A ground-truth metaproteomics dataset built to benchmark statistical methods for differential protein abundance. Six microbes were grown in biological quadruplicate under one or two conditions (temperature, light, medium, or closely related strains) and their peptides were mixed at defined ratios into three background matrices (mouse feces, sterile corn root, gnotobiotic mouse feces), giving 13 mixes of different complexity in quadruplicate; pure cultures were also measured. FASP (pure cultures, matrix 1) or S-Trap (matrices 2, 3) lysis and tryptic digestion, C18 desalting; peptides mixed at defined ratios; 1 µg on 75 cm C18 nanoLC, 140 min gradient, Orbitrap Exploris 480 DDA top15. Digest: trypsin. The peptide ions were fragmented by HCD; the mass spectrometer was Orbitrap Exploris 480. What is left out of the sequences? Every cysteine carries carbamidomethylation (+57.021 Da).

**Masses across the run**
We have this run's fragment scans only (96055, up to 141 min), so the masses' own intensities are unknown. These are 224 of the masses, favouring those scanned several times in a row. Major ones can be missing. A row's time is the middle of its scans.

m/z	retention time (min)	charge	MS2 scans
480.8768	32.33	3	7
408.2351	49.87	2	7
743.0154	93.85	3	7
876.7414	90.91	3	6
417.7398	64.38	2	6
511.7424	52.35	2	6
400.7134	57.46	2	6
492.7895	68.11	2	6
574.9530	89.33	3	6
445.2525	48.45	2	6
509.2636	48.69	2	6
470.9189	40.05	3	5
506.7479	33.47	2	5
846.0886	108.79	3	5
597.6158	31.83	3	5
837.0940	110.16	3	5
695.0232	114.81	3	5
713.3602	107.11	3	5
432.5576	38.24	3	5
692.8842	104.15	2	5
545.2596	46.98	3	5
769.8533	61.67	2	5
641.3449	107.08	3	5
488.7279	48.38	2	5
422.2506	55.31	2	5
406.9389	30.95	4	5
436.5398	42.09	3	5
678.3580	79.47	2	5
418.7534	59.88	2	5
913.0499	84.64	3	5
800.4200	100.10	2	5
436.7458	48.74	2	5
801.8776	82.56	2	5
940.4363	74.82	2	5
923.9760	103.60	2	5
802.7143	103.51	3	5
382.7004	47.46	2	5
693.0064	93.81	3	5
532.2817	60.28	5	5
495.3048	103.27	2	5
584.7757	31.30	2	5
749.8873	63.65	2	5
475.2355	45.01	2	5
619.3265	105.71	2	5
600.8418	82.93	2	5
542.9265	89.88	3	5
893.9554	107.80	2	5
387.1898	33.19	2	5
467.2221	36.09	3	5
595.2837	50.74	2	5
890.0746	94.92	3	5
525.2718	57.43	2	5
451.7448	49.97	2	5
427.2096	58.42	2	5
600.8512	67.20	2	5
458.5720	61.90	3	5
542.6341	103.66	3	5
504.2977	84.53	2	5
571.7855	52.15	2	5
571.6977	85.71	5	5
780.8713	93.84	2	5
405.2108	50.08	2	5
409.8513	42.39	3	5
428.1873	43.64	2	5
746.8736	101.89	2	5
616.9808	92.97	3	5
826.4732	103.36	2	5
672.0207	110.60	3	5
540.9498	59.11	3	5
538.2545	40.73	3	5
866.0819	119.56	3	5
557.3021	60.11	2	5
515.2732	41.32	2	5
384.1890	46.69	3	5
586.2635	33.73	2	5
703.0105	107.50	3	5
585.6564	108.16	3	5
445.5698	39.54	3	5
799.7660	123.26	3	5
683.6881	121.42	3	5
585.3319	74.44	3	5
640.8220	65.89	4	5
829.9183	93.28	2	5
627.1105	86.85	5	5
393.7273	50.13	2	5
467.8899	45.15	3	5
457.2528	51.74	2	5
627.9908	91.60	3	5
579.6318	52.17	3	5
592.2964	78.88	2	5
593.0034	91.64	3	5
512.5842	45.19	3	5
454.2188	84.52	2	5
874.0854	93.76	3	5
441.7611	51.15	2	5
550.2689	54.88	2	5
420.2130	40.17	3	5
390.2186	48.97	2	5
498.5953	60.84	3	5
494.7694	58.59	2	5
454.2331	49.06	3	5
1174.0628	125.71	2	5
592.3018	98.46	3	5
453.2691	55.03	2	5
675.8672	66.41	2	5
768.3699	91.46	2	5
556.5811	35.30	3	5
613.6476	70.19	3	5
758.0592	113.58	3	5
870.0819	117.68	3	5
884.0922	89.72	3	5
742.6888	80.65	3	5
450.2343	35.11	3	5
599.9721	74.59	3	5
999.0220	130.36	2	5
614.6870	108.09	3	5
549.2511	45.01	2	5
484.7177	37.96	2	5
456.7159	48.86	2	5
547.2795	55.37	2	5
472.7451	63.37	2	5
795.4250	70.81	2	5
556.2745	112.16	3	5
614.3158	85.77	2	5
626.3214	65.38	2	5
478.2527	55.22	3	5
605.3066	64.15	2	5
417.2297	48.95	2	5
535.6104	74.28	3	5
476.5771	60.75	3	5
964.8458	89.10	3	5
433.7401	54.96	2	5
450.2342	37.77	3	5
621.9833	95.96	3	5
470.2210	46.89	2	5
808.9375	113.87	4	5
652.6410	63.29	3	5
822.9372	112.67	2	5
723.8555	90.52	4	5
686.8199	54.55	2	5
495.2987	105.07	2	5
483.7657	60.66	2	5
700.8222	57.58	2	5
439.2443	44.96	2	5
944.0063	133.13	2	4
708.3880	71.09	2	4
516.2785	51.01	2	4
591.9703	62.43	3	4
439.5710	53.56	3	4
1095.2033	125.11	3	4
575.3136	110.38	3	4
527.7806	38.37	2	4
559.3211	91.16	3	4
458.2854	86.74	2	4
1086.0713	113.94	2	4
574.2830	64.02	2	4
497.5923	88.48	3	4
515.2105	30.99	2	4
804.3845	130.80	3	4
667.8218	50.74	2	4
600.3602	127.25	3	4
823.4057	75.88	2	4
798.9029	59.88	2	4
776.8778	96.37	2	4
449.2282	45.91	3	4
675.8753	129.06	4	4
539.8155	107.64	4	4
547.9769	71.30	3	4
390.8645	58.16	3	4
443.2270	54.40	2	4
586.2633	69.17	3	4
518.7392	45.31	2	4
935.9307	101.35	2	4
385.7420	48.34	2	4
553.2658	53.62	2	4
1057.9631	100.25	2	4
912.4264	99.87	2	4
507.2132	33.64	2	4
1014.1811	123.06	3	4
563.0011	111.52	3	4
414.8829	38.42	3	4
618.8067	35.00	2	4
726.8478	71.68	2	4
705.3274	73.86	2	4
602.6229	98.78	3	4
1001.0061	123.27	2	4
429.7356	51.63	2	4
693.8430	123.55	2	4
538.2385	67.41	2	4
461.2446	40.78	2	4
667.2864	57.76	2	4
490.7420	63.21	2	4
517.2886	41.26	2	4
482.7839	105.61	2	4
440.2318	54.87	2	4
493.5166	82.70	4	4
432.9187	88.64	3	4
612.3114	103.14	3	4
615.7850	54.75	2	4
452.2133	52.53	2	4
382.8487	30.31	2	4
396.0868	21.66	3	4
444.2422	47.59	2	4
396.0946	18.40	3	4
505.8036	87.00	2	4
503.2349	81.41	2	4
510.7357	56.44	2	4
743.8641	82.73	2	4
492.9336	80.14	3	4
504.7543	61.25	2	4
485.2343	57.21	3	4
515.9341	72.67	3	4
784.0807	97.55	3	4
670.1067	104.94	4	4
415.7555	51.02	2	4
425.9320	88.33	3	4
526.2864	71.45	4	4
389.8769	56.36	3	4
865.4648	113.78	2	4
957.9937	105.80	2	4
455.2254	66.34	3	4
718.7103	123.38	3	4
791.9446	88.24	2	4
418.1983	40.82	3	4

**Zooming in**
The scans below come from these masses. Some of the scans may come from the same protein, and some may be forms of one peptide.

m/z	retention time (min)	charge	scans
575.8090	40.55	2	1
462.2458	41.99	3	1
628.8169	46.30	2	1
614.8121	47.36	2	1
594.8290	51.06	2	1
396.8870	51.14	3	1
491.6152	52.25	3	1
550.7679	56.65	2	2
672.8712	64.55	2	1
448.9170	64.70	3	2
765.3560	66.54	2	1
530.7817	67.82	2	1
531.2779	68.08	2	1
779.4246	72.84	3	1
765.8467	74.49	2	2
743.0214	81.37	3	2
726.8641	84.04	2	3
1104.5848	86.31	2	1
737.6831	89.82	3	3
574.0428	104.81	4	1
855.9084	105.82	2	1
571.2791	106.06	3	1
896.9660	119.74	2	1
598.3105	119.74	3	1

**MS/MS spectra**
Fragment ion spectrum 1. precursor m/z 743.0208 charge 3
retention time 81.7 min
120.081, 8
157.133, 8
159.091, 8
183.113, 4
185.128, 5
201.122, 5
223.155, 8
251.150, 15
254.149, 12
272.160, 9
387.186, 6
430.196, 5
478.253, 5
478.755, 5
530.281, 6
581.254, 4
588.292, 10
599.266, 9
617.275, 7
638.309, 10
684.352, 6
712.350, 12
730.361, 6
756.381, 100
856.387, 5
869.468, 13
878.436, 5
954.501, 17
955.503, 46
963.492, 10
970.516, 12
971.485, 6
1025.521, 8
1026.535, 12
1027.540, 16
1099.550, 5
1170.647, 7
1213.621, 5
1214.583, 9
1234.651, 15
Likeliest peptide: HYQAALTDACAFANTNM(ox)LAK
Confidence: 0.60
From: Solute-binding component of transporter (RL4142, Q1MBQ2, Rhizobium johnstonii), if the peptide is right
What each peak is: 1025.521 (y9); 120.081 (imm. F); 684.352 (b6); 878.436 (y8); 201.122 (y2-NH3)

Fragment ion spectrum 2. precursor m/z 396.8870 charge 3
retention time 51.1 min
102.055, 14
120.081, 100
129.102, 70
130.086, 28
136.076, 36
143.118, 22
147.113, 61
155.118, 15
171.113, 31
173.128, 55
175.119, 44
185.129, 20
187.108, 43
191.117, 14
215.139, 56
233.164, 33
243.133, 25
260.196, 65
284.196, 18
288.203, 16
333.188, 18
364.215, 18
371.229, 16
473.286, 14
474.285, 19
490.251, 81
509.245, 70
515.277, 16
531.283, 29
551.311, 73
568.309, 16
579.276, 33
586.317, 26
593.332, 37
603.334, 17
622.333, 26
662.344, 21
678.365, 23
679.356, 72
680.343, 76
Likeliest peptide: KEINTLDDLK
Confidence: 0.99
From: Solute-binding component of transporter (RL4142, Q1MBQ2, Rhizobium johnstonii)
What each peak is: 490.251 (y4); 129.102 (y1-H2O); 260.196 (y2); 147.113 (y1); 130.086 (y1-NH3); 586.317 (b5); 603.334 (y5); 371.229 (b3); 568.309 (b5-H2O); 102.055 (imm. E)

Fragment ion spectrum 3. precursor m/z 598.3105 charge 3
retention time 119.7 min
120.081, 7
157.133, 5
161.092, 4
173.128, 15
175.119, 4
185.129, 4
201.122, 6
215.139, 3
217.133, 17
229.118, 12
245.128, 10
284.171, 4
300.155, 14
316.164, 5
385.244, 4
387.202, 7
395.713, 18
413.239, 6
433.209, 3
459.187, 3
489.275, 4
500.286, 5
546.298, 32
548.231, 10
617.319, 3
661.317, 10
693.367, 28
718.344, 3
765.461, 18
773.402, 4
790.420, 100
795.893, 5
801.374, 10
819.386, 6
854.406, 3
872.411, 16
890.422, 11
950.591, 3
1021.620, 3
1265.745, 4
Likeliest peptide: DPTYAIGTAIPFGLNSR
Confidence: 0.99
From: Solute-binding component of transporter (RL4142, Q1MBQ2, Rhizobium johnstonii)
What each peak is: 790.420 (y7); 546.298 (y5); 693.367 (y6); 395.713 (y7²⁺); 872.411 (b9-H2O); 890.422 (b9); 661.317 (b6); 801.374 (b8-H2O); 548.231 (b5); 245.128 (y2-NH3); 120.081 (imm. F); 387.202 (y7-NH3²⁺); 819.386 (b8); 157.133 (internal AI-CO); 185.129 (internal AI); 489.275 (y4); 175.119 (y1); 433.209 (internal PTYA); 718.344 (b7); 459.187 (b4-H2O)

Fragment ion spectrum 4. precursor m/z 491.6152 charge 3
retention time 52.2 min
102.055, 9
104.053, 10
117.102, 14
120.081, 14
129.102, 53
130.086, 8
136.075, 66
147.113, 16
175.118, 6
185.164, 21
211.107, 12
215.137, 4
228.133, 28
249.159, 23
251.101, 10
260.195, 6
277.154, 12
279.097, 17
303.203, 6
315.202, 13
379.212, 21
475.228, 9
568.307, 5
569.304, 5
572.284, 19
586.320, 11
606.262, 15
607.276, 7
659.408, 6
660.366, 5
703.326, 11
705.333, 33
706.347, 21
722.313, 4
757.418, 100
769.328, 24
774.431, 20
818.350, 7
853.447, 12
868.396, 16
Against scan 2, the neutral mass is about 284.18 Da heavier. Recurring here: that scan's b5 and y1. Moved by the same mass: scan 2's y4 to 774.431 (y7 here).
Likeliest peptide: KEINTLDDLKGVK
Confidence: 0.90
From: Solute-binding component of transporter (RL4142, Q1MBQ2, Rhizobium johnstonii)
What each peak is: 129.102 (y1-H2O); 379.212 (y7-NH3²⁺); 774.431 (y7); 147.113 (y1); 586.320 (b5); 102.055 (imm. E); 130.086 (y1-NH3); 659.408 (y6); 303.203 (y3); 568.307 (b5-H2O)
Another precursor seems to contribute: IYVMNEGR/2 at m/z 491.24, with 175.118 (y1); 277.154 (b2); 475.228 (y4); 606.262 (y5); 705.333 (y6); 868.396 (y7)

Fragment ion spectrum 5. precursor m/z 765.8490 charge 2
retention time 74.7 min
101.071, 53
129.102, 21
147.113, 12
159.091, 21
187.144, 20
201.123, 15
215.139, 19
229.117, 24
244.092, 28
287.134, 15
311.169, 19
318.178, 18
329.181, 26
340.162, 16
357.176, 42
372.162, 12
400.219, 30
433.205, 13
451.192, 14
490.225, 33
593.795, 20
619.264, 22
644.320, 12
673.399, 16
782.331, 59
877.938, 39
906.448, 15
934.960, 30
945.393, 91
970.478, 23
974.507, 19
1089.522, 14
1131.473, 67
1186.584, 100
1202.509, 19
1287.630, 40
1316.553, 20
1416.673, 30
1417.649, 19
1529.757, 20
Likeliest peptide: LTNAWYYEGN(deam)GNK
Confidence: 0.98
From: Solute-binding component of transporter (RL4142, Q1MBQ2, Rhizobium johnstonii)
What each peak is: 945.393 (y8); 1131.473 (y9); 782.331 (y7); 490.225 (y5); 400.219 (b4); 329.181 (b3); 619.264 (y6); 129.102 (y1-H2O); 159.091 (imm. W); 187.144 (a2); 1316.553 (y11); 311.169 (b3-H2O); 215.139 (b2); 1202.509 (y10); 318.178 (y3); 287.134 (internal TNA); 433.205 (y4); 147.113 (y1)

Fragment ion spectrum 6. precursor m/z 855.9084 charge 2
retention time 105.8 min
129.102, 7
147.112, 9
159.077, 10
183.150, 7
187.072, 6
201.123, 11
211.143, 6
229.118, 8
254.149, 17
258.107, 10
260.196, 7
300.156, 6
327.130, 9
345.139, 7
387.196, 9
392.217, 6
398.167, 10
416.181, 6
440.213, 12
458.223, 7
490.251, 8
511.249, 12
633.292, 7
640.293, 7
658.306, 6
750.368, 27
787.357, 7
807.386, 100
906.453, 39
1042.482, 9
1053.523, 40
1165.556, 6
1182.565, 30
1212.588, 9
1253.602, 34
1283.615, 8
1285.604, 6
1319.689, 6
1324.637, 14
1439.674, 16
Likeliest peptide: GTIDAAEFVGPYDDLK
Confidence: 0.90
From: Solute-binding component of transporter (RL4142, Q1MBQ2, Rhizobium johnstonii)
What each peak is: 807.386 (y7); 1053.523 (y9); 906.453 (y8); 1253.602 (y11); 1182.565 (y10); 750.368 (y6); 254.149 (b3-H2O); 1439.674 (y13); 1324.637 (y12); 440.213 (b5-H2O); 511.249 (b6-H2O); 201.123 (internal ID-CO); 258.107 (internal DAA); 159.077 (b2); 147.112 (y1); 229.118 (internal ID); 490.251 (y4); 129.102 (y1-H2O); 640.293 (b7-H2O); 458.223 (b5); 260.196 (y2); 787.357 (b8-H2O); 658.306 (b7); 187.072 (internal DA); 300.156 (internal IDA)

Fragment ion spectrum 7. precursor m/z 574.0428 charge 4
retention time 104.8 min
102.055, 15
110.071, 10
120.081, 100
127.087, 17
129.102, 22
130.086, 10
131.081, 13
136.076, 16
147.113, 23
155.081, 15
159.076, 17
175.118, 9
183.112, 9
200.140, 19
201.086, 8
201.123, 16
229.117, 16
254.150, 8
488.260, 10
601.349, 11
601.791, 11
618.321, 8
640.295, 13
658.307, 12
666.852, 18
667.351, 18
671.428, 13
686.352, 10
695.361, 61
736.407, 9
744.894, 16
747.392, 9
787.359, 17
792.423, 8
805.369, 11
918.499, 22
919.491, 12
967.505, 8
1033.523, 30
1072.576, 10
Compared with scan 6, this peptide measures about 582.34 Da heavier. Recurring here: scan 6's b2, b7 and y1. Moved by the same mass: that scan's y4 to 1072.576 (y9 here).
Likeliest peptide: GTIDAAEFVGPYDDLKLGFHK
Confidence: 0.99
From: Solute-binding component of transporter (RL4142, Q1MBQ2, Rhizobium johnstonii)
What each peak is: 120.081 (imm. F); 695.361 (y12²⁺); 147.113 (y1); 129.102 (y1-H2O); 667.351 (y11²⁺ isotope); 666.852 (y11²⁺); 127.087 (internal GP-CO); 787.359 (b8-H2O); 159.076 (b2); 136.076 (imm. Y); 201.123 (y5³⁺); 229.117 (internal ID); 744.894 (y13²⁺); 102.055 (imm. E); 155.081 (internal GP); 640.295 (b7-H2O); 131.081 (a2); 658.307 (b7); 805.369 (b8); 601.349 (y5); 130.086 (y1-NH3); 110.071 (imm. H); 1072.576 (y9); 488.260 (y4); 686.352 (y12-H2O²⁺); 618.321 (y10²⁺); 254.150 (b3-H2O); 201.086 (internal AE)

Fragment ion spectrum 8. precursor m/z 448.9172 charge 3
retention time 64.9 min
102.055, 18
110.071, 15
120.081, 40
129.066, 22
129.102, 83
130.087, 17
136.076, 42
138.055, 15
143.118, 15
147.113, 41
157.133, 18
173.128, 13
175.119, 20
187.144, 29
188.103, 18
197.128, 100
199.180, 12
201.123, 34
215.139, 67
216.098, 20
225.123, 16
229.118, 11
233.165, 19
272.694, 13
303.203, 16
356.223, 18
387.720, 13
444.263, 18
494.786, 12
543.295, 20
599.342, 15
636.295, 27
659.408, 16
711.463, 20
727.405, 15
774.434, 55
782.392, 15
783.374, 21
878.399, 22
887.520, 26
Against scan 4, this peptide measures about 128.09 Da lighter. Recurring here: scan 4's y1, y3, y6 and y7.
Likeliest peptide: EINTLDDLKGVK
Confidence: 0.99
From: Solute-binding component of transporter (RL4142, Q1MBQ2, Rhizobium johnstonii)
What each peak is: 129.102 (y1-H2O); 215.139 (a2); 774.434 (y7); 147.113 (y1); 887.520 (y8); 543.295 (y10-NH3²⁺); 102.055 (a1); 444.263 (y8²⁺); 130.087 (y1-NH3); 225.123 (b2-H2O); 303.203 (y3); 659.408 (y6); 599.342 (y11-H2O²⁺); 272.694 (y5²⁺); 387.720 (y7²⁺); 494.786 (y9²⁺)

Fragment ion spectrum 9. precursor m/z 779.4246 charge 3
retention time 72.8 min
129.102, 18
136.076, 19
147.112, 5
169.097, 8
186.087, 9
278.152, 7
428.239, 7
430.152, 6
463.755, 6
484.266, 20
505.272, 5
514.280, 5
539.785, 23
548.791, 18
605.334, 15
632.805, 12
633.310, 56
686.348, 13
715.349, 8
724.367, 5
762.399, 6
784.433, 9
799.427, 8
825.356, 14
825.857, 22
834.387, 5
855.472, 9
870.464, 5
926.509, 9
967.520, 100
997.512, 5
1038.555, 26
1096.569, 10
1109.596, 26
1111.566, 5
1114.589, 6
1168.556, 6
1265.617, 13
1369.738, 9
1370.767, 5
Likeliest peptide: KAGTAGAGAVAATSLAAPAIAQENPK
Confidence: 0.90
From: Solute-binding component of transporter (RL4142, Q1MBQ2, Rhizobium johnstonii)
What each peak is: 967.520 (y9); 1109.596 (y11); 1038.555 (y10); 484.266 (y9²⁺); 548.791 (b14-H2O²⁺); 129.102 (y1-H2O); 605.334 (b15-H2O²⁺); 686.348 (y6); 1096.569 (b14-H2O); 784.433 (b10); 855.472 (b11); 926.509 (b12); 186.087 (internal GAG); 1369.738 (b17); 799.427 (y7); 169.097 (internal AP); 428.239 (b11²⁺); 463.755 (b12²⁺); 1114.589 (b14); 870.464 (y8); 505.272 (b13-H2O²⁺); 147.112 (y1); 514.280 (b13²⁺)

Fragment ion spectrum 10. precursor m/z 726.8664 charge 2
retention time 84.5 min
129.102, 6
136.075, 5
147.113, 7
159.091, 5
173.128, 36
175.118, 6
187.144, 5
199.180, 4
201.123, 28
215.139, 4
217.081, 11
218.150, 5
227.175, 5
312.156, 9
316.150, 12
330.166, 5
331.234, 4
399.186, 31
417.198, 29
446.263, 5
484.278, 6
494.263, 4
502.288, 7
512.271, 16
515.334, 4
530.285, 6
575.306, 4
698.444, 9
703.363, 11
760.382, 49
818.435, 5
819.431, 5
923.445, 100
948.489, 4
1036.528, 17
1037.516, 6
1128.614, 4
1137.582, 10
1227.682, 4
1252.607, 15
Likeliest peptide: SLDTIYGGAEDIAK
Confidence: 0.99
From: Solute-binding component of transporter (RL4142, Q1MBQ2, Rhizobium johnstonii)
What each peak is: 923.445 (y9); 760.382 (y8); 173.128 (a2); 399.186 (b4-H2O); 417.198 (b4); 201.123 (b2); 1036.528 (y10); 512.271 (b5-H2O); 1252.607 (y12); 316.150 (b3); 703.363 (y7); 217.081 (internal DT); 1137.582 (y11); 312.156 (internal LDT-H2O); 147.113 (y1); 502.288 (a5); 129.102 (y1-H2O); 530.285 (b5); 446.263 (y4); 218.150 (y2); 136.075 (imm. Y); 330.166 (internal LDT); 187.144 (internal TI-CO); 331.234 (y3); 215.139 (internal TI); 575.306 (y5)

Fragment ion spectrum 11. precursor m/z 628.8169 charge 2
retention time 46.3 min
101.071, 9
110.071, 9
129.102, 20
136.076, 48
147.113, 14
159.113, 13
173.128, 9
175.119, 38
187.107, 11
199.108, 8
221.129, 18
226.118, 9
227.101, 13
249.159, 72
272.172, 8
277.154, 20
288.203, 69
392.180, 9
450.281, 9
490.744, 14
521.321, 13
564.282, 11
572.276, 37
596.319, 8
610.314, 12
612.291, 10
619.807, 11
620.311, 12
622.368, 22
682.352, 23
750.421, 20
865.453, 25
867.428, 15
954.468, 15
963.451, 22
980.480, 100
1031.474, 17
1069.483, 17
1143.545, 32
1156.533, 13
Likeliest peptide: IYDDQTAFKR
Confidence: 0.99
From: Solute-binding component of transporter (RL4142, Q1MBQ2, Rhizobium johnstonii)
What each peak is: 980.480 (y8); 249.159 (a2); 136.076 (imm. Y); 175.119 (y1); 572.276 (y9²⁺); 1143.545 (y9); 865.453 (y7); 963.451 (y8-NH3); 622.368 (y5); 750.421 (y6); 277.154 (b2); 490.744 (y8²⁺); 521.321 (y4); 620.311 (p-H2O²⁺ isotope); 619.807 (p-H2O²⁺); 101.071 (imm. Q); 392.180 (b3); 450.281 (y3)

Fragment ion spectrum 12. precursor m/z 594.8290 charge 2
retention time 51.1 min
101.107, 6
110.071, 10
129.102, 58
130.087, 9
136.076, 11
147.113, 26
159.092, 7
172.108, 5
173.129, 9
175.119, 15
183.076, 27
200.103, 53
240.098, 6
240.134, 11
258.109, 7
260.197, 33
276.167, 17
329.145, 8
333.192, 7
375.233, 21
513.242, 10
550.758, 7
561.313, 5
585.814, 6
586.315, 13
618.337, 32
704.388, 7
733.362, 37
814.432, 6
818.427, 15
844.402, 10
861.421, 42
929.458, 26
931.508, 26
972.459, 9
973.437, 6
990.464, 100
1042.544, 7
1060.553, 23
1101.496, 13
Same neutral mass as scan 2, in a different charge state and at about the same time. Recurring here: scan 2's b5, y1 and y2.
Likeliest peptide: KEINTLDDLK
Confidence: 0.99
From: Solute-binding component of transporter (RL4142, Q1MBQ2, Rhizobium johnstonii)
What each peak is: 129.102 (y1-H2O); 260.197 (y2); 929.458 (b8); 147.113 (y1); 931.508 (y8); 1060.553 (y9); 818.427 (y7); 586.315 (b5); 240.134 (b2-H2O); 130.087 (y1-NH3); 1042.544 (b9); 704.388 (y6); 814.432 (b7); 101.107 (a1)
Another precursor seems to contribute: AQEQDGWVTR/2 at m/z 595.28, with 175.119 (y1); 200.103 (b2); 276.167 (y2); 329.145 (b3); 375.233 (y3); 561.313 (y4); 618.337 (y5); 733.362 (y6); 861.421 (y7); 990.464 (y8)

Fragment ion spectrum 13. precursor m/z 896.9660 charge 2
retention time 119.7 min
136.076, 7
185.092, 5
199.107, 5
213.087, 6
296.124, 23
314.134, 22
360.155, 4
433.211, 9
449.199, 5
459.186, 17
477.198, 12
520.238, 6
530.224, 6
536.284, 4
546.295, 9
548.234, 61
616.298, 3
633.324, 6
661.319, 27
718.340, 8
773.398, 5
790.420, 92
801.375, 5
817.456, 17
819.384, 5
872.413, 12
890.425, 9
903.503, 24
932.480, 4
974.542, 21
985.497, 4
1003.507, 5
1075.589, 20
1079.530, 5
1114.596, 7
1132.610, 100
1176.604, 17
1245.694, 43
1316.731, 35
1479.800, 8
Same neutral mass as scan 3, in a different charge state and at about the same time. Shared peaks include that scan's b5, b6, b7, b8, b9, y5 and y7.
Likeliest peptide: DPTYAIGTAIPFGLNSR
Confidence: 0.99
From: Solute-binding component of transporter (RL4142, Q1MBQ2, Rhizobium johnstonii)
What each peak is: 1132.610 (y11); 790.420 (y7); 548.234 (b5); 1245.694 (y12); 1316.731 (y13); 661.319 (b6); 903.503 (y8); 296.124 (b3-H2O); 314.134 (b3); 974.542 (y9); 1075.589 (y10); 459.186 (b4-H2O); 872.413 (b9-H2O); 477.198 (b4); 546.295 (y5); 433.211 (internal PTYA); 890.425 (b9); 1479.800 (y14); 718.340 (b7); 136.076 (imm. Y); 1114.596 (y11-H2O); 530.224 (b5-H2O); 213.087 (b2); 520.238 (a5); 633.324 (a6); 819.384 (b8); 773.398 (y7-NH3); 185.092 (a2); 449.199 (a4); 801.375 (b8-H2O); 199.107 (internal PT); 1003.507 (b10); 985.497 (b10-H2O)
Another precursor seems to contribute: EAVHVPPDYAAEMTPFDPLVGEFR/3 at m/z 896.42, with 536.284 (b5); 817.456 (y7); 932.480 (y8); 1176.604 (y10)

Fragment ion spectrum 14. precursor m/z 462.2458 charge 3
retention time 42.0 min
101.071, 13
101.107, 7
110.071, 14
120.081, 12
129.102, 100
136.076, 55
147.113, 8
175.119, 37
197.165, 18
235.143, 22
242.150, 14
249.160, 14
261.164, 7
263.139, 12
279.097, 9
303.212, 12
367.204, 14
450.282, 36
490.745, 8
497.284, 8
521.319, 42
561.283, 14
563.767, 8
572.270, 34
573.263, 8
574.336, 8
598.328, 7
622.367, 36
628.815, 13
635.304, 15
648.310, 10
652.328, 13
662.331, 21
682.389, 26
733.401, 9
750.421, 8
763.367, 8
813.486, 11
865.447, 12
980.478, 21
Compared with scan 11, the neutral mass is about 128.10 Da heavier. The peaks in common include that scan's y3, y4, y5, y6, y7, y8, y8²⁺ and y9²⁺.
Likeliest peptide: KIYDDQTAFKR
Confidence: 0.99
From: Solute-binding component of transporter (RL4142, Q1MBQ2, Rhizobium johnstonii)
What each peak is: 136.076 (imm. Y); 521.319 (y4); 175.119 (y1); 450.282 (y3); 622.367 (y5); 572.270 (y9²⁺); 980.478 (y8); 635.304 (b5); 367.204 (y6-NH3²⁺); 101.071 (imm. Q); 628.815 (y10²⁺); 865.447 (y7); 120.081 (imm. F); 303.212 (y2); 733.401 (y6-NH3); 279.097 (internal YD); 563.767 (y9-NH3²⁺); 490.745 (y8²⁺); 750.421 (y6); 763.367 (b6); 101.107 (a1); 261.164 (y4²⁺)

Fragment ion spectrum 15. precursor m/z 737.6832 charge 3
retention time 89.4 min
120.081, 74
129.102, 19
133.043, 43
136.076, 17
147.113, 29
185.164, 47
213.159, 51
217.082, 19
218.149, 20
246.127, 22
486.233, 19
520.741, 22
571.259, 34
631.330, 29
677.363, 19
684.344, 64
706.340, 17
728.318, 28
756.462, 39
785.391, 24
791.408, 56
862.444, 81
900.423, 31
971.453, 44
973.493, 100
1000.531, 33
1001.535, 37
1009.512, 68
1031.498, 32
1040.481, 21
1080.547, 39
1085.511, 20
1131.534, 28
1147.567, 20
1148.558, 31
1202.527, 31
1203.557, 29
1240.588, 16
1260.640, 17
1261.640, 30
Likeliest peptide: HYQAALTDACAFANTNMLAK
Confidence: 0.99
From: Solute-binding component of transporter (RL4142, Q1MBQ2, Rhizobium johnstonii)
What each peak is: 862.444 (y8); 120.081 (imm. F); 1009.512 (y9); 684.344 (b6); 791.408 (y7); 971.453 (b9); 133.043 (imm. C(cam)); 1080.547 (y10); 571.259 (b5); 1202.527 (b11); 900.423 (b8); 147.113 (y1); 785.391 (b7); 218.149 (y2); 129.102 (y1-H2O); 217.082 (internal TD); 486.233 (b9²⁺); 677.363 (y6); 136.076 (imm. Y); 1240.588 (y11)

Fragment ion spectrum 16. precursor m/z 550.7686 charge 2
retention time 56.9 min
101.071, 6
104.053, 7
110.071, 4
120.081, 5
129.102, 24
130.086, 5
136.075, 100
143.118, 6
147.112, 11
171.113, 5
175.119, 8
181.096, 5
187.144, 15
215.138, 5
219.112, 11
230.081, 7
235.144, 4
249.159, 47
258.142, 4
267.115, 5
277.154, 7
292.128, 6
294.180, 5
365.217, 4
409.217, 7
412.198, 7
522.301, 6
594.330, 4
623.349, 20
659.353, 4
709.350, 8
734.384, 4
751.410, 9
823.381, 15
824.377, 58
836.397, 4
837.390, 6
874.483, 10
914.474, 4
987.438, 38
Against scan 11, the neutral mass is about 156.10 Da lighter. Shared peaks include that scan's b2. Moved by the same mass: scan 11's y3 to 294.180 (y2 here), y4 to 365.217 (y3 here), y7 to 709.350 (y6 here), y8 to 824.377 (y7 here), y9 to 987.438 (y8 here).
Likeliest peptide: IYDDQTAFK
Confidence: 0.99
From: Solute-binding component of transporter (RL4142, Q1MBQ2, Rhizobium johnstonii)
What each peak is: 136.075 (imm. Y); 824.377 (y7); 249.159 (a2); 987.438 (y8); 129.102 (y1-H2O); 219.112 (internal AF); 147.112 (y1); 709.350 (y6); 277.154 (b2); 101.071 (imm. Q); 294.180 (y2); 120.081 (imm. F); 130.086 (y1-NH3); 365.217 (y3)

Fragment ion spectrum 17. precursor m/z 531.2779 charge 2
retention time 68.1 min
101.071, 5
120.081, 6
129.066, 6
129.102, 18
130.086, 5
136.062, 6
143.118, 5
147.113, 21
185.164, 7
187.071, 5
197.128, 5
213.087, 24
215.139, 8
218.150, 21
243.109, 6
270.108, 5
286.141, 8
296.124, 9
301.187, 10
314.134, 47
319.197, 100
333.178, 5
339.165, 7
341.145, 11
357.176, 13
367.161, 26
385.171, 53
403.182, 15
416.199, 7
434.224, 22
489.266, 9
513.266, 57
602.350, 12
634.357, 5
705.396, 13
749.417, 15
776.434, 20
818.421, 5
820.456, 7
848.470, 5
Likeliest peptide: EINTLDDLK isolated at M+1
Confidence: 0.65
From: Solute-binding component of transporter (RL4142, Q1MBQ2, Rhizobium johnstonii), if the peptide is right
What each peak is: 147.113 (y1); 129.102 (y1-H2O); 357.176 (b3); 215.139 (a2); 339.165 (b3-H2O); 130.086 (y1-NH3); 818.421 (y7)

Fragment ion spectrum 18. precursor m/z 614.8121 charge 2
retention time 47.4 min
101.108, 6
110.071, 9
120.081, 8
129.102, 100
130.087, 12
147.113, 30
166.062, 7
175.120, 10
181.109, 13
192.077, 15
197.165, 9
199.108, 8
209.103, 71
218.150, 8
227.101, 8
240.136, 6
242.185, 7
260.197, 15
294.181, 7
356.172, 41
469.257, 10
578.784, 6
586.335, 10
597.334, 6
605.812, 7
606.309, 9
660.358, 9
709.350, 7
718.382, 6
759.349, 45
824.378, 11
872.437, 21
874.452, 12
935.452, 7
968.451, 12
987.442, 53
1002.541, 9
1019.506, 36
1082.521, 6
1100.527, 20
Relative to scan 16, this peptide measures about 128.09 Da heavier. The peaks in common include scan 16's y1, y2, y6, y7 and y8.
Likeliest peptide: KIYDDQTAFK
Confidence: 0.99
From: Solute-binding component of transporter (RL4142, Q1MBQ2, Rhizobium johnstonii)
What each peak is: 129.102 (y1-H2O); 987.442 (y8); 147.113 (y1); 1100.527 (y9); 130.087 (y1-NH3); 824.378 (y7); 606.309 (p-NH3²⁺); 120.081 (imm. F); 294.181 (y2); 242.185 (b2); 709.350 (y6); 605.812 (p-H2O²⁺); 935.452 (b8); 1082.521 (b9); 101.108 (a1)
Another precursor seems to contribute: AHFLPEEGEAK/2 at m/z 614.30, with 209.103 (b2); 218.150 (y2); 356.172 (b3); 469.257 (b4); 759.349 (y7); 872.437 (y8); 1019.506 (y9)

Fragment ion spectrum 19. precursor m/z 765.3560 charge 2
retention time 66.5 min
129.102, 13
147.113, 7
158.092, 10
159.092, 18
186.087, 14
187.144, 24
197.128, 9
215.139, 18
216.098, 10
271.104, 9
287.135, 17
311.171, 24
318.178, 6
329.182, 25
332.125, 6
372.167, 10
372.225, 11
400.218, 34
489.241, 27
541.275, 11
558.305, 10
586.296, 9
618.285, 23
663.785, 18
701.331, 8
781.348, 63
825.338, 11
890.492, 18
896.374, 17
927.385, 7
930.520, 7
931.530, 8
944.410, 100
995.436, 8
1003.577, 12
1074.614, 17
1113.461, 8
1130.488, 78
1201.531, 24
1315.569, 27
Compared with scan 5, this peptide measures about 0.99 Da lighter. Shared peaks include that scan's b2, b3, b4, y1 and y3. Moved by the same mass: that scan's y5 to 489.241, y6 to 618.285, y7 to 781.348, y8 to 944.410, y9 to 1130.488.
Likeliest peptide: LTNAWYYEGNGNK
Confidence: 0.99
From: Solute-binding component of transporter (RL4142, Q1MBQ2, Rhizobium johnstonii)
What each peak is: 944.410 (y8); 1130.488 (y9); 781.348 (y7); 400.218 (b4); 1315.569 (y11); 489.241 (y5); 329.182 (b3); 187.144 (a2); 311.171 (b3-H2O); 1201.531 (y10); 618.285 (y6); 215.139 (b2); 159.092 (imm. W); 287.135 (internal TNA); 186.087 (internal NA); 129.102 (y1-H2O); 372.225 (a4); 372.167 (internal NAW); 158.092 (internal NA-CO); 558.305 (a5); 216.098 (internal TN); 586.296 (b5); 197.128 (b2-H2O); 1113.461 (y9-NH3); 147.113 (y1); 927.385 (y8-NH3); 318.178 (y3)

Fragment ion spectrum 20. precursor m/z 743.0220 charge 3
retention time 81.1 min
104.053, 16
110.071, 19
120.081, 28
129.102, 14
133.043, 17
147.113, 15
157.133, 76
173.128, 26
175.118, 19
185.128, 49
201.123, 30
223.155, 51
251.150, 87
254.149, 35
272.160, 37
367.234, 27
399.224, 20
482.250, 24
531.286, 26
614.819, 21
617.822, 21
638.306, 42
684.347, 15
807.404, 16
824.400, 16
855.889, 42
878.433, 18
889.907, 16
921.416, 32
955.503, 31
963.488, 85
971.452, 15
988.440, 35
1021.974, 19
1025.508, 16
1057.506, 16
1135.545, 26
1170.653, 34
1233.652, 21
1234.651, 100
Relative to scan 15, this peptide measures about 16.02 Da heavier. Recurring here: scan 15's b6, b9 and y1. Moved by the same mass: that scan's y9 to 1025.508.
Likeliest peptide: HYQAALTDACAFANTNM(ox)LAK
Confidence: 0.90
Alternative assignments: AISLMGGGTGM(ox)VGDPSFKEEAR isolated at M+1 0.05
From: Solute-binding component of transporter (RL4142, Q1MBQ2, Rhizobium johnstonii)
What each peak is, assuming the first: 855.889 (y16-NH3²⁺); 201.123 (y2-NH3); 120.081 (imm. F); 110.071 (imm. H); 878.433 (y8); 133.043 (imm. C(cam)); 807.404 (y7); 104.053 (imm. M); 1025.508 (y9); 971.452 (b9); 147.113 (y1); 684.347 (b6); 129.102 (y1-H2O)

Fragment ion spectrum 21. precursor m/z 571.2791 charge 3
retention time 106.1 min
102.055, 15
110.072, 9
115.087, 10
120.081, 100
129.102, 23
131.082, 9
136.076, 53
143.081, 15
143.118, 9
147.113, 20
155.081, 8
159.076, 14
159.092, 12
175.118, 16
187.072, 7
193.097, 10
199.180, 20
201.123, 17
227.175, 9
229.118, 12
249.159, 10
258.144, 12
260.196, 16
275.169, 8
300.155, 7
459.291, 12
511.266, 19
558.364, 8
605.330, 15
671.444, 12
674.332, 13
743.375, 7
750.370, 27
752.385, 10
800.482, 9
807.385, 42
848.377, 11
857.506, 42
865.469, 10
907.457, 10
Likeliest peptide: GTIDAAEFVGPYDDLK isolated at M+1
Confidence: 0.90
From: Solute-binding component of transporter (RL4142, Q1MBQ2, Rhizobium johnstonii)
What each peak is: 120.081 (imm. F); 136.076 (imm. Y); 807.385 (y7); 750.370 (y6); 129.102 (y1-H2O); 147.113 (y1); 201.123 (internal ID-CO); 260.196 (y2); 102.055 (imm. E); 143.081 (internal AA); 159.076 (b2); 229.118 (internal ID); 115.087 (internal AA-CO); 131.082 (a2); 155.081 (internal GP); 187.072 (internal DA); 300.155 (internal IDA)

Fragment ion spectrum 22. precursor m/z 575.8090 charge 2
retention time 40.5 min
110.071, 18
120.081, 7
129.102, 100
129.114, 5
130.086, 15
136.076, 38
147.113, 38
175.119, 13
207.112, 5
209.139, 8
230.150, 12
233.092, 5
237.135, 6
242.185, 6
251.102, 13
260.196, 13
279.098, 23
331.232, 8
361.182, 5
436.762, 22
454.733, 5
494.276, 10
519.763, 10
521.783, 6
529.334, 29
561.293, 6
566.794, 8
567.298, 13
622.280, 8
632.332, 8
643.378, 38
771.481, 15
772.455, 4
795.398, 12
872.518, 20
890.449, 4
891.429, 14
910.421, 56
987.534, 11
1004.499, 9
Likeliest peptide: YDTKNPTALK
Confidence: 0.99
From: Solute-binding component of transporter (RL4142, Q1MBQ2, Rhizobium johnstonii)
What each peak is: 129.102 (y1-H2O); 643.378 (y6); 136.076 (imm. Y); 147.113 (y1); 529.334 (y5); 279.098 (b2); 436.762 (y8²⁺); 872.518 (y8); 130.086 (y1-NH3); 771.481 (y7); 891.429 (b8); 251.102 (a2); 567.298 (p-NH3²⁺); 260.196 (y2); 230.150 (internal TK); 987.534 (y9); 494.276 (y9²⁺); 1004.499 (b9); 566.794 (p-H2O²⁺); 622.280 (b5); 331.232 (y3); 242.185 (y2-H2O)

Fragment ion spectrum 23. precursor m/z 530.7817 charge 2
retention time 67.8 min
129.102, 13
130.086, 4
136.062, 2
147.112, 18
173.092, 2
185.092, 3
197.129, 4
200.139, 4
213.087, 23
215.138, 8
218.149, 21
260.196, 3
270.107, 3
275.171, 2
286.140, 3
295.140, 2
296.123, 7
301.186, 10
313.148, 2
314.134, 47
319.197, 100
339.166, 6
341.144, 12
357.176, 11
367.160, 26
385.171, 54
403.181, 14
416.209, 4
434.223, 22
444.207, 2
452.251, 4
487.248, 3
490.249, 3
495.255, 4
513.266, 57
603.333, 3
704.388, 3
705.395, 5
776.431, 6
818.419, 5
Compared with scan 2, the neutral mass is about 128.09 Da lighter. The peaks in common include scan 2's y1, y2, y4 and y5.
Likeliest peptide: EINTLDDLK
Confidence: 0.90
From: Solute-binding component of transporter (RL4142, Q1MBQ2, Rhizobium johnstonii)
What each peak is: 147.112 (y1); 129.102 (y1-H2O); 357.176 (b3); 215.138 (a2); 339.166 (b3-H2O); 818.419 (y7); 130.086 (y1-NH3); 603.333 (y5); 260.196 (y2); 490.249 (y4)

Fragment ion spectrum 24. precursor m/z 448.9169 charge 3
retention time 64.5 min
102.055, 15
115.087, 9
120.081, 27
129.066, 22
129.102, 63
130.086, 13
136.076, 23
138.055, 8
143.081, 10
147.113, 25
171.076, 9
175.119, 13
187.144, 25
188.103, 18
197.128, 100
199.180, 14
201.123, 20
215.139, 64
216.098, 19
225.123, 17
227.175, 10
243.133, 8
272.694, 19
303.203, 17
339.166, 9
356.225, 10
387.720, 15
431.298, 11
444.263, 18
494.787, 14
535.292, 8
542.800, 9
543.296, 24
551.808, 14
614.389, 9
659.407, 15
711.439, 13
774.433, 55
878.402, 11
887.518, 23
The same precursor as scan 8 and at about the same time. Shared peaks include that scan's y3, y5²⁺, y6, y7, y7²⁺, y8, y8²⁺ and y9²⁺.
Likeliest peptide: EINTLDDLKGVK
Confidence: 0.99
From: Solute-binding component of transporter (RL4142, Q1MBQ2, Rhizobium johnstonii)
What each peak is: 215.139 (a2); 129.102 (y1-H2O); 774.433 (y7); 147.113 (y1); 543.296 (y10-NH3²⁺); 887.518 (y8); 272.694 (y5²⁺); 216.098 (internal NT); 188.103 (internal NT-CO); 444.263 (y8²⁺); 303.203 (y3); 225.123 (b2-H2O); 659.407 (y6); 102.055 (a1); 387.720 (y7²⁺); 551.808 (y10²⁺); 494.787 (y9²⁺); 130.086 (y1-NH3); 431.298 (y4); 339.166 (b3-H2O); 542.800 (y10-H2O²⁺); 243.133 (b2)

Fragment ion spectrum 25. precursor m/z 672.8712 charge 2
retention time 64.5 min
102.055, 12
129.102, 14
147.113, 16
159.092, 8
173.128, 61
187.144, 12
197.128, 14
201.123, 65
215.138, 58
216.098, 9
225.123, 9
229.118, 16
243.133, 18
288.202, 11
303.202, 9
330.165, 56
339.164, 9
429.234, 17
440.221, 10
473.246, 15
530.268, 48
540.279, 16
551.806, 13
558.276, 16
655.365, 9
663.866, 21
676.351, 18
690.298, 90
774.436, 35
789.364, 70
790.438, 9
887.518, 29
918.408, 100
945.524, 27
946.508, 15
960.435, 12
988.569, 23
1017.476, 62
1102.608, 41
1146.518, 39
The same neutral mass as scan 24, at another charge and at about the same time. Shared peaks include scan 24's b2, y1, y3, y7, y8 and y10²⁺.
Likeliest peptide: EINTLDDLKGVK
Confidence: 0.99
From: Solute-binding component of transporter (RL4142, Q1MBQ2, Rhizobium johnstonii)
What each peak is: 215.138 (a2); 1102.608 (y10); 774.436 (y7); 887.518 (y8); 988.569 (y9); 663.866 (p-H2O²⁺); 243.133 (b2); 147.113 (y1); 129.102 (y1-H2O); 551.806 (y10²⁺); 102.055 (a1); 303.202 (y3); 339.164 (b3-H2O); 225.123 (b2-H2O)
Another precursor seems to contribute: SLEVEVCGPGSGR/2 at m/z 673.82, with 201.123 (b2); 330.165 (b3); 429.234 (b4); 473.246 (y5); 530.268 (y6); 558.276 (b5); 690.298 (y7); 789.364 (y8); 918.408 (y9); 1017.476 (y10); 1146.518 (y11)

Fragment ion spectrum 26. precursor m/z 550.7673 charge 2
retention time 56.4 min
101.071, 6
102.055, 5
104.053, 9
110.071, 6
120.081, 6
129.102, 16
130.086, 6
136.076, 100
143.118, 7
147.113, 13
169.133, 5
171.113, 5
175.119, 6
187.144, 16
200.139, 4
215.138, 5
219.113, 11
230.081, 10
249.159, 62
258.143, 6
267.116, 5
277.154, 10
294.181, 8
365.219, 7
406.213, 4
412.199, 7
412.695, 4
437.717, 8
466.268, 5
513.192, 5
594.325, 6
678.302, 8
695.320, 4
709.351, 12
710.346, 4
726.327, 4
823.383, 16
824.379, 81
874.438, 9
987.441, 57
Same precursor as scan 16 and at about the same time. The peaks in common include that scan's b2, y1, y2, y3, y6, y7 and y8.
Likeliest peptide: IYDDQTAFK
Confidence: 0.99
From: Solute-binding component of transporter (RL4142, Q1MBQ2, Rhizobium johnstonii)
What each peak is: 136.076 (imm. Y); 824.379 (y7); 249.159 (a2); 987.441 (y8); 129.102 (y1-H2O); 147.113 (y1); 709.351 (y6); 219.113 (internal AF); 277.154 (b2); 294.181 (y2); 365.219 (y3); 101.071 (imm. Q); 594.325 (y5); 120.081 (imm. F); 130.086 (y1-NH3); 466.268 (y4); 412.695 (y7²⁺)

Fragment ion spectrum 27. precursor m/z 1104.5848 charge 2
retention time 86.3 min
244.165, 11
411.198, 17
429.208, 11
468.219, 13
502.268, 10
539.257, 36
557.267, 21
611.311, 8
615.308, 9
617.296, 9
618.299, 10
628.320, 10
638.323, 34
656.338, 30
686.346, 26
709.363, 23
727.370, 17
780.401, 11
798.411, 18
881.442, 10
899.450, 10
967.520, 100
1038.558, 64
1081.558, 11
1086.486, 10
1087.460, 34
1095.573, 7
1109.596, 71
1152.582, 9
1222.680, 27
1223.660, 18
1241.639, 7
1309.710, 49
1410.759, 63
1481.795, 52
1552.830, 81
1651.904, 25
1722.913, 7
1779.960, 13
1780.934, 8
Against scan 9, the neutral mass is about 128.10 Da lighter. Recurring here: that scan's y6, y9, y10 and y11. Shifted by that mass: scan 9's b10 to 656.338 (b9 here), b11 to 727.370 (b10 here), b12 to 798.411 (b11 here), b17 to 1241.639 (b16 here).
Likeliest peptide: AGTAGAGAVAATSLAAPAIAQENPK
Confidence: 0.99
From: Solute-binding component of transporter (RL4142, Q1MBQ2, Rhizobium johnstonii)
What each peak is: 967.520 (y9); 1552.830 (y16); 1109.596 (y11); 1038.558 (y10); 1410.759 (y14); 1481.795 (y15); 1309.710 (y13); 539.257 (b8-H2O); 638.323 (b9-H2O); 656.338 (b9); 1222.680 (y12); 686.346 (y6); 1651.904 (y17); 709.363 (b10-H2O); 557.267 (b8); 798.411 (b11); 411.198 (b6-H2O); 727.370 (b10); 468.219 (b7-H2O); 1779.960 (y19); 780.401 (b11-H2O); 429.208 (b6); 244.165 (y2); 1081.558 (b14-H2O); 899.450 (b12); 881.442 (b12-H2O); 615.308 (y5); 1241.639 (b16); 1095.573 (p-H2O²⁺)

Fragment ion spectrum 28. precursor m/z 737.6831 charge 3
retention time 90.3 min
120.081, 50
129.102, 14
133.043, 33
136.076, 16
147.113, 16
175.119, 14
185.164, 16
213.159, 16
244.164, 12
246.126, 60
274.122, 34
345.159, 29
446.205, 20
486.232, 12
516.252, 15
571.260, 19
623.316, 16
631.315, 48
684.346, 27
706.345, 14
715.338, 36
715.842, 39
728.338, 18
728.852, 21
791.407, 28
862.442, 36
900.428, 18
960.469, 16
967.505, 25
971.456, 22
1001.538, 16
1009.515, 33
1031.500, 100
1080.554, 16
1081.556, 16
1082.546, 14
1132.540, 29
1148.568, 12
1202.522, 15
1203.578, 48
Same precursor as scan 15. The peaks in common include scan 15's b9, b9²⁺, b11, y1, y7, y8, y9 and y10.
Likeliest peptide: HYQAALTDACAFANTNMLAK
Confidence: 0.90
From: Solute-binding component of transporter (RL4142, Q1MBQ2, Rhizobium johnstonii)
What each peak is: 120.081 (imm. F); 862.442 (y8); 133.043 (imm. C(cam)); 1009.515 (y9); 791.407 (y7); 684.346 (b6); 971.456 (b9); 571.260 (b5); 900.428 (b8); 1081.556 (y10 isotope); 147.113 (y1); 136.076 (imm. Y); 1080.554 (y10); 1202.522 (b11); 129.102 (y1-H2O); 486.232 (b9²⁺)

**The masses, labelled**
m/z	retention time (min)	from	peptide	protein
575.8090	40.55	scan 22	YDTKNPTALK	Solute-binding component of transporter (Q1MBQ2)
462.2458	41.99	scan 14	KIYDDQTAFKR	Solute-binding component of transporter (Q1MBQ2)
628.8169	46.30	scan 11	IYDDQTAFKR	Solute-binding component of transporter (Q1MBQ2)
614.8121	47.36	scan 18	KIYDDQTAFK	Solute-binding component of transporter (Q1MBQ2)
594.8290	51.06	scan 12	KEINTLDDLK	Solute-binding component of transporter (Q1MBQ2)
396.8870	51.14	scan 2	KEINTLDDLK	Solute-binding component of transporter (Q1MBQ2)
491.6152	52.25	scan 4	KEINTLDDLKGVK	Solute-binding component of transporter (Q1MBQ2)
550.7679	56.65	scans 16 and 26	IYDDQTAFK	Solute-binding component of transporter (Q1MBQ2)
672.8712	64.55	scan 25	EINTLDDLKGVK	Solute-binding component of transporter (Q1MBQ2)
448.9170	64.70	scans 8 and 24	EINTLDDLKGVK	Solute-binding component of transporter (Q1MBQ2)
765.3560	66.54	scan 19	LTNAWYYEGNGNK	Solute-binding component of transporter (Q1MBQ2)
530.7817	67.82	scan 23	EINTLDDLK	Solute-binding component of transporter (Q1MBQ2)
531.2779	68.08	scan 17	EINTLDDLK isolated at M+1 (uncertain)	Solute-binding component of transporter (Q1MBQ2), if the peptide is right
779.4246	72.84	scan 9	KAGTAGAGAVAATSLAAPAIAQENPK	Solute-binding component of transporter (Q1MBQ2)
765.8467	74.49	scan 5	LTNAWYYEGN(deam)GNK	Solute-binding component of transporter (Q1MBQ2)
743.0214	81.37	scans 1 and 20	HYQAALTDACAFANTNM(ox)LAK	Solute-binding component of transporter (Q1MBQ2)
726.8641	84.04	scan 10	SLDTIYGGAEDIAK	Solute-binding component of transporter (Q1MBQ2)
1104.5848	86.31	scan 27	AGTAGAGAVAATSLAAPAIAQENPK	Solute-binding component of transporter (Q1MBQ2)
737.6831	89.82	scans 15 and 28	HYQAALTDACAFANTNMLAK	Solute-binding component of transporter (Q1MBQ2)
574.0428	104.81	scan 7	GTIDAAEFVGPYDDLKLGFHK	Solute-binding component of transporter (Q1MBQ2)
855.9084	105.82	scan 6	GTIDAAEFVGPYDDLK	Solute-binding component of transporter (Q1MBQ2)
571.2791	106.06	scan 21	GTIDAAEFVGPYDDLK isolated at M+1	Solute-binding component of transporter (Q1MBQ2)
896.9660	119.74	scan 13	DPTYAIGTAIPFGLNSR	Solute-binding component of transporter (Q1MBQ2)
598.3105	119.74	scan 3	DPTYAIGTAIPFGLNSR	Solute-binding component of transporter (Q1MBQ2)

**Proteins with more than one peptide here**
- Scans 2, 3, 4, 5, 6, 7, 8, 9, 10, 11, 12, 13, 14, 15, 16, 18, 19, 20, 21, 22, 23, 24, 25, 26, 27 and 28: 17 peptides of Solute-binding component of transporter (RL4142, Q1MBQ2, Rhizobium johnstonii). These scans cover residues 9-34, 46-59, 108-137, 166-178, 211-231, 263-292 and 332-342 of its 368 residues. Scans 1 and 17 may belong here too.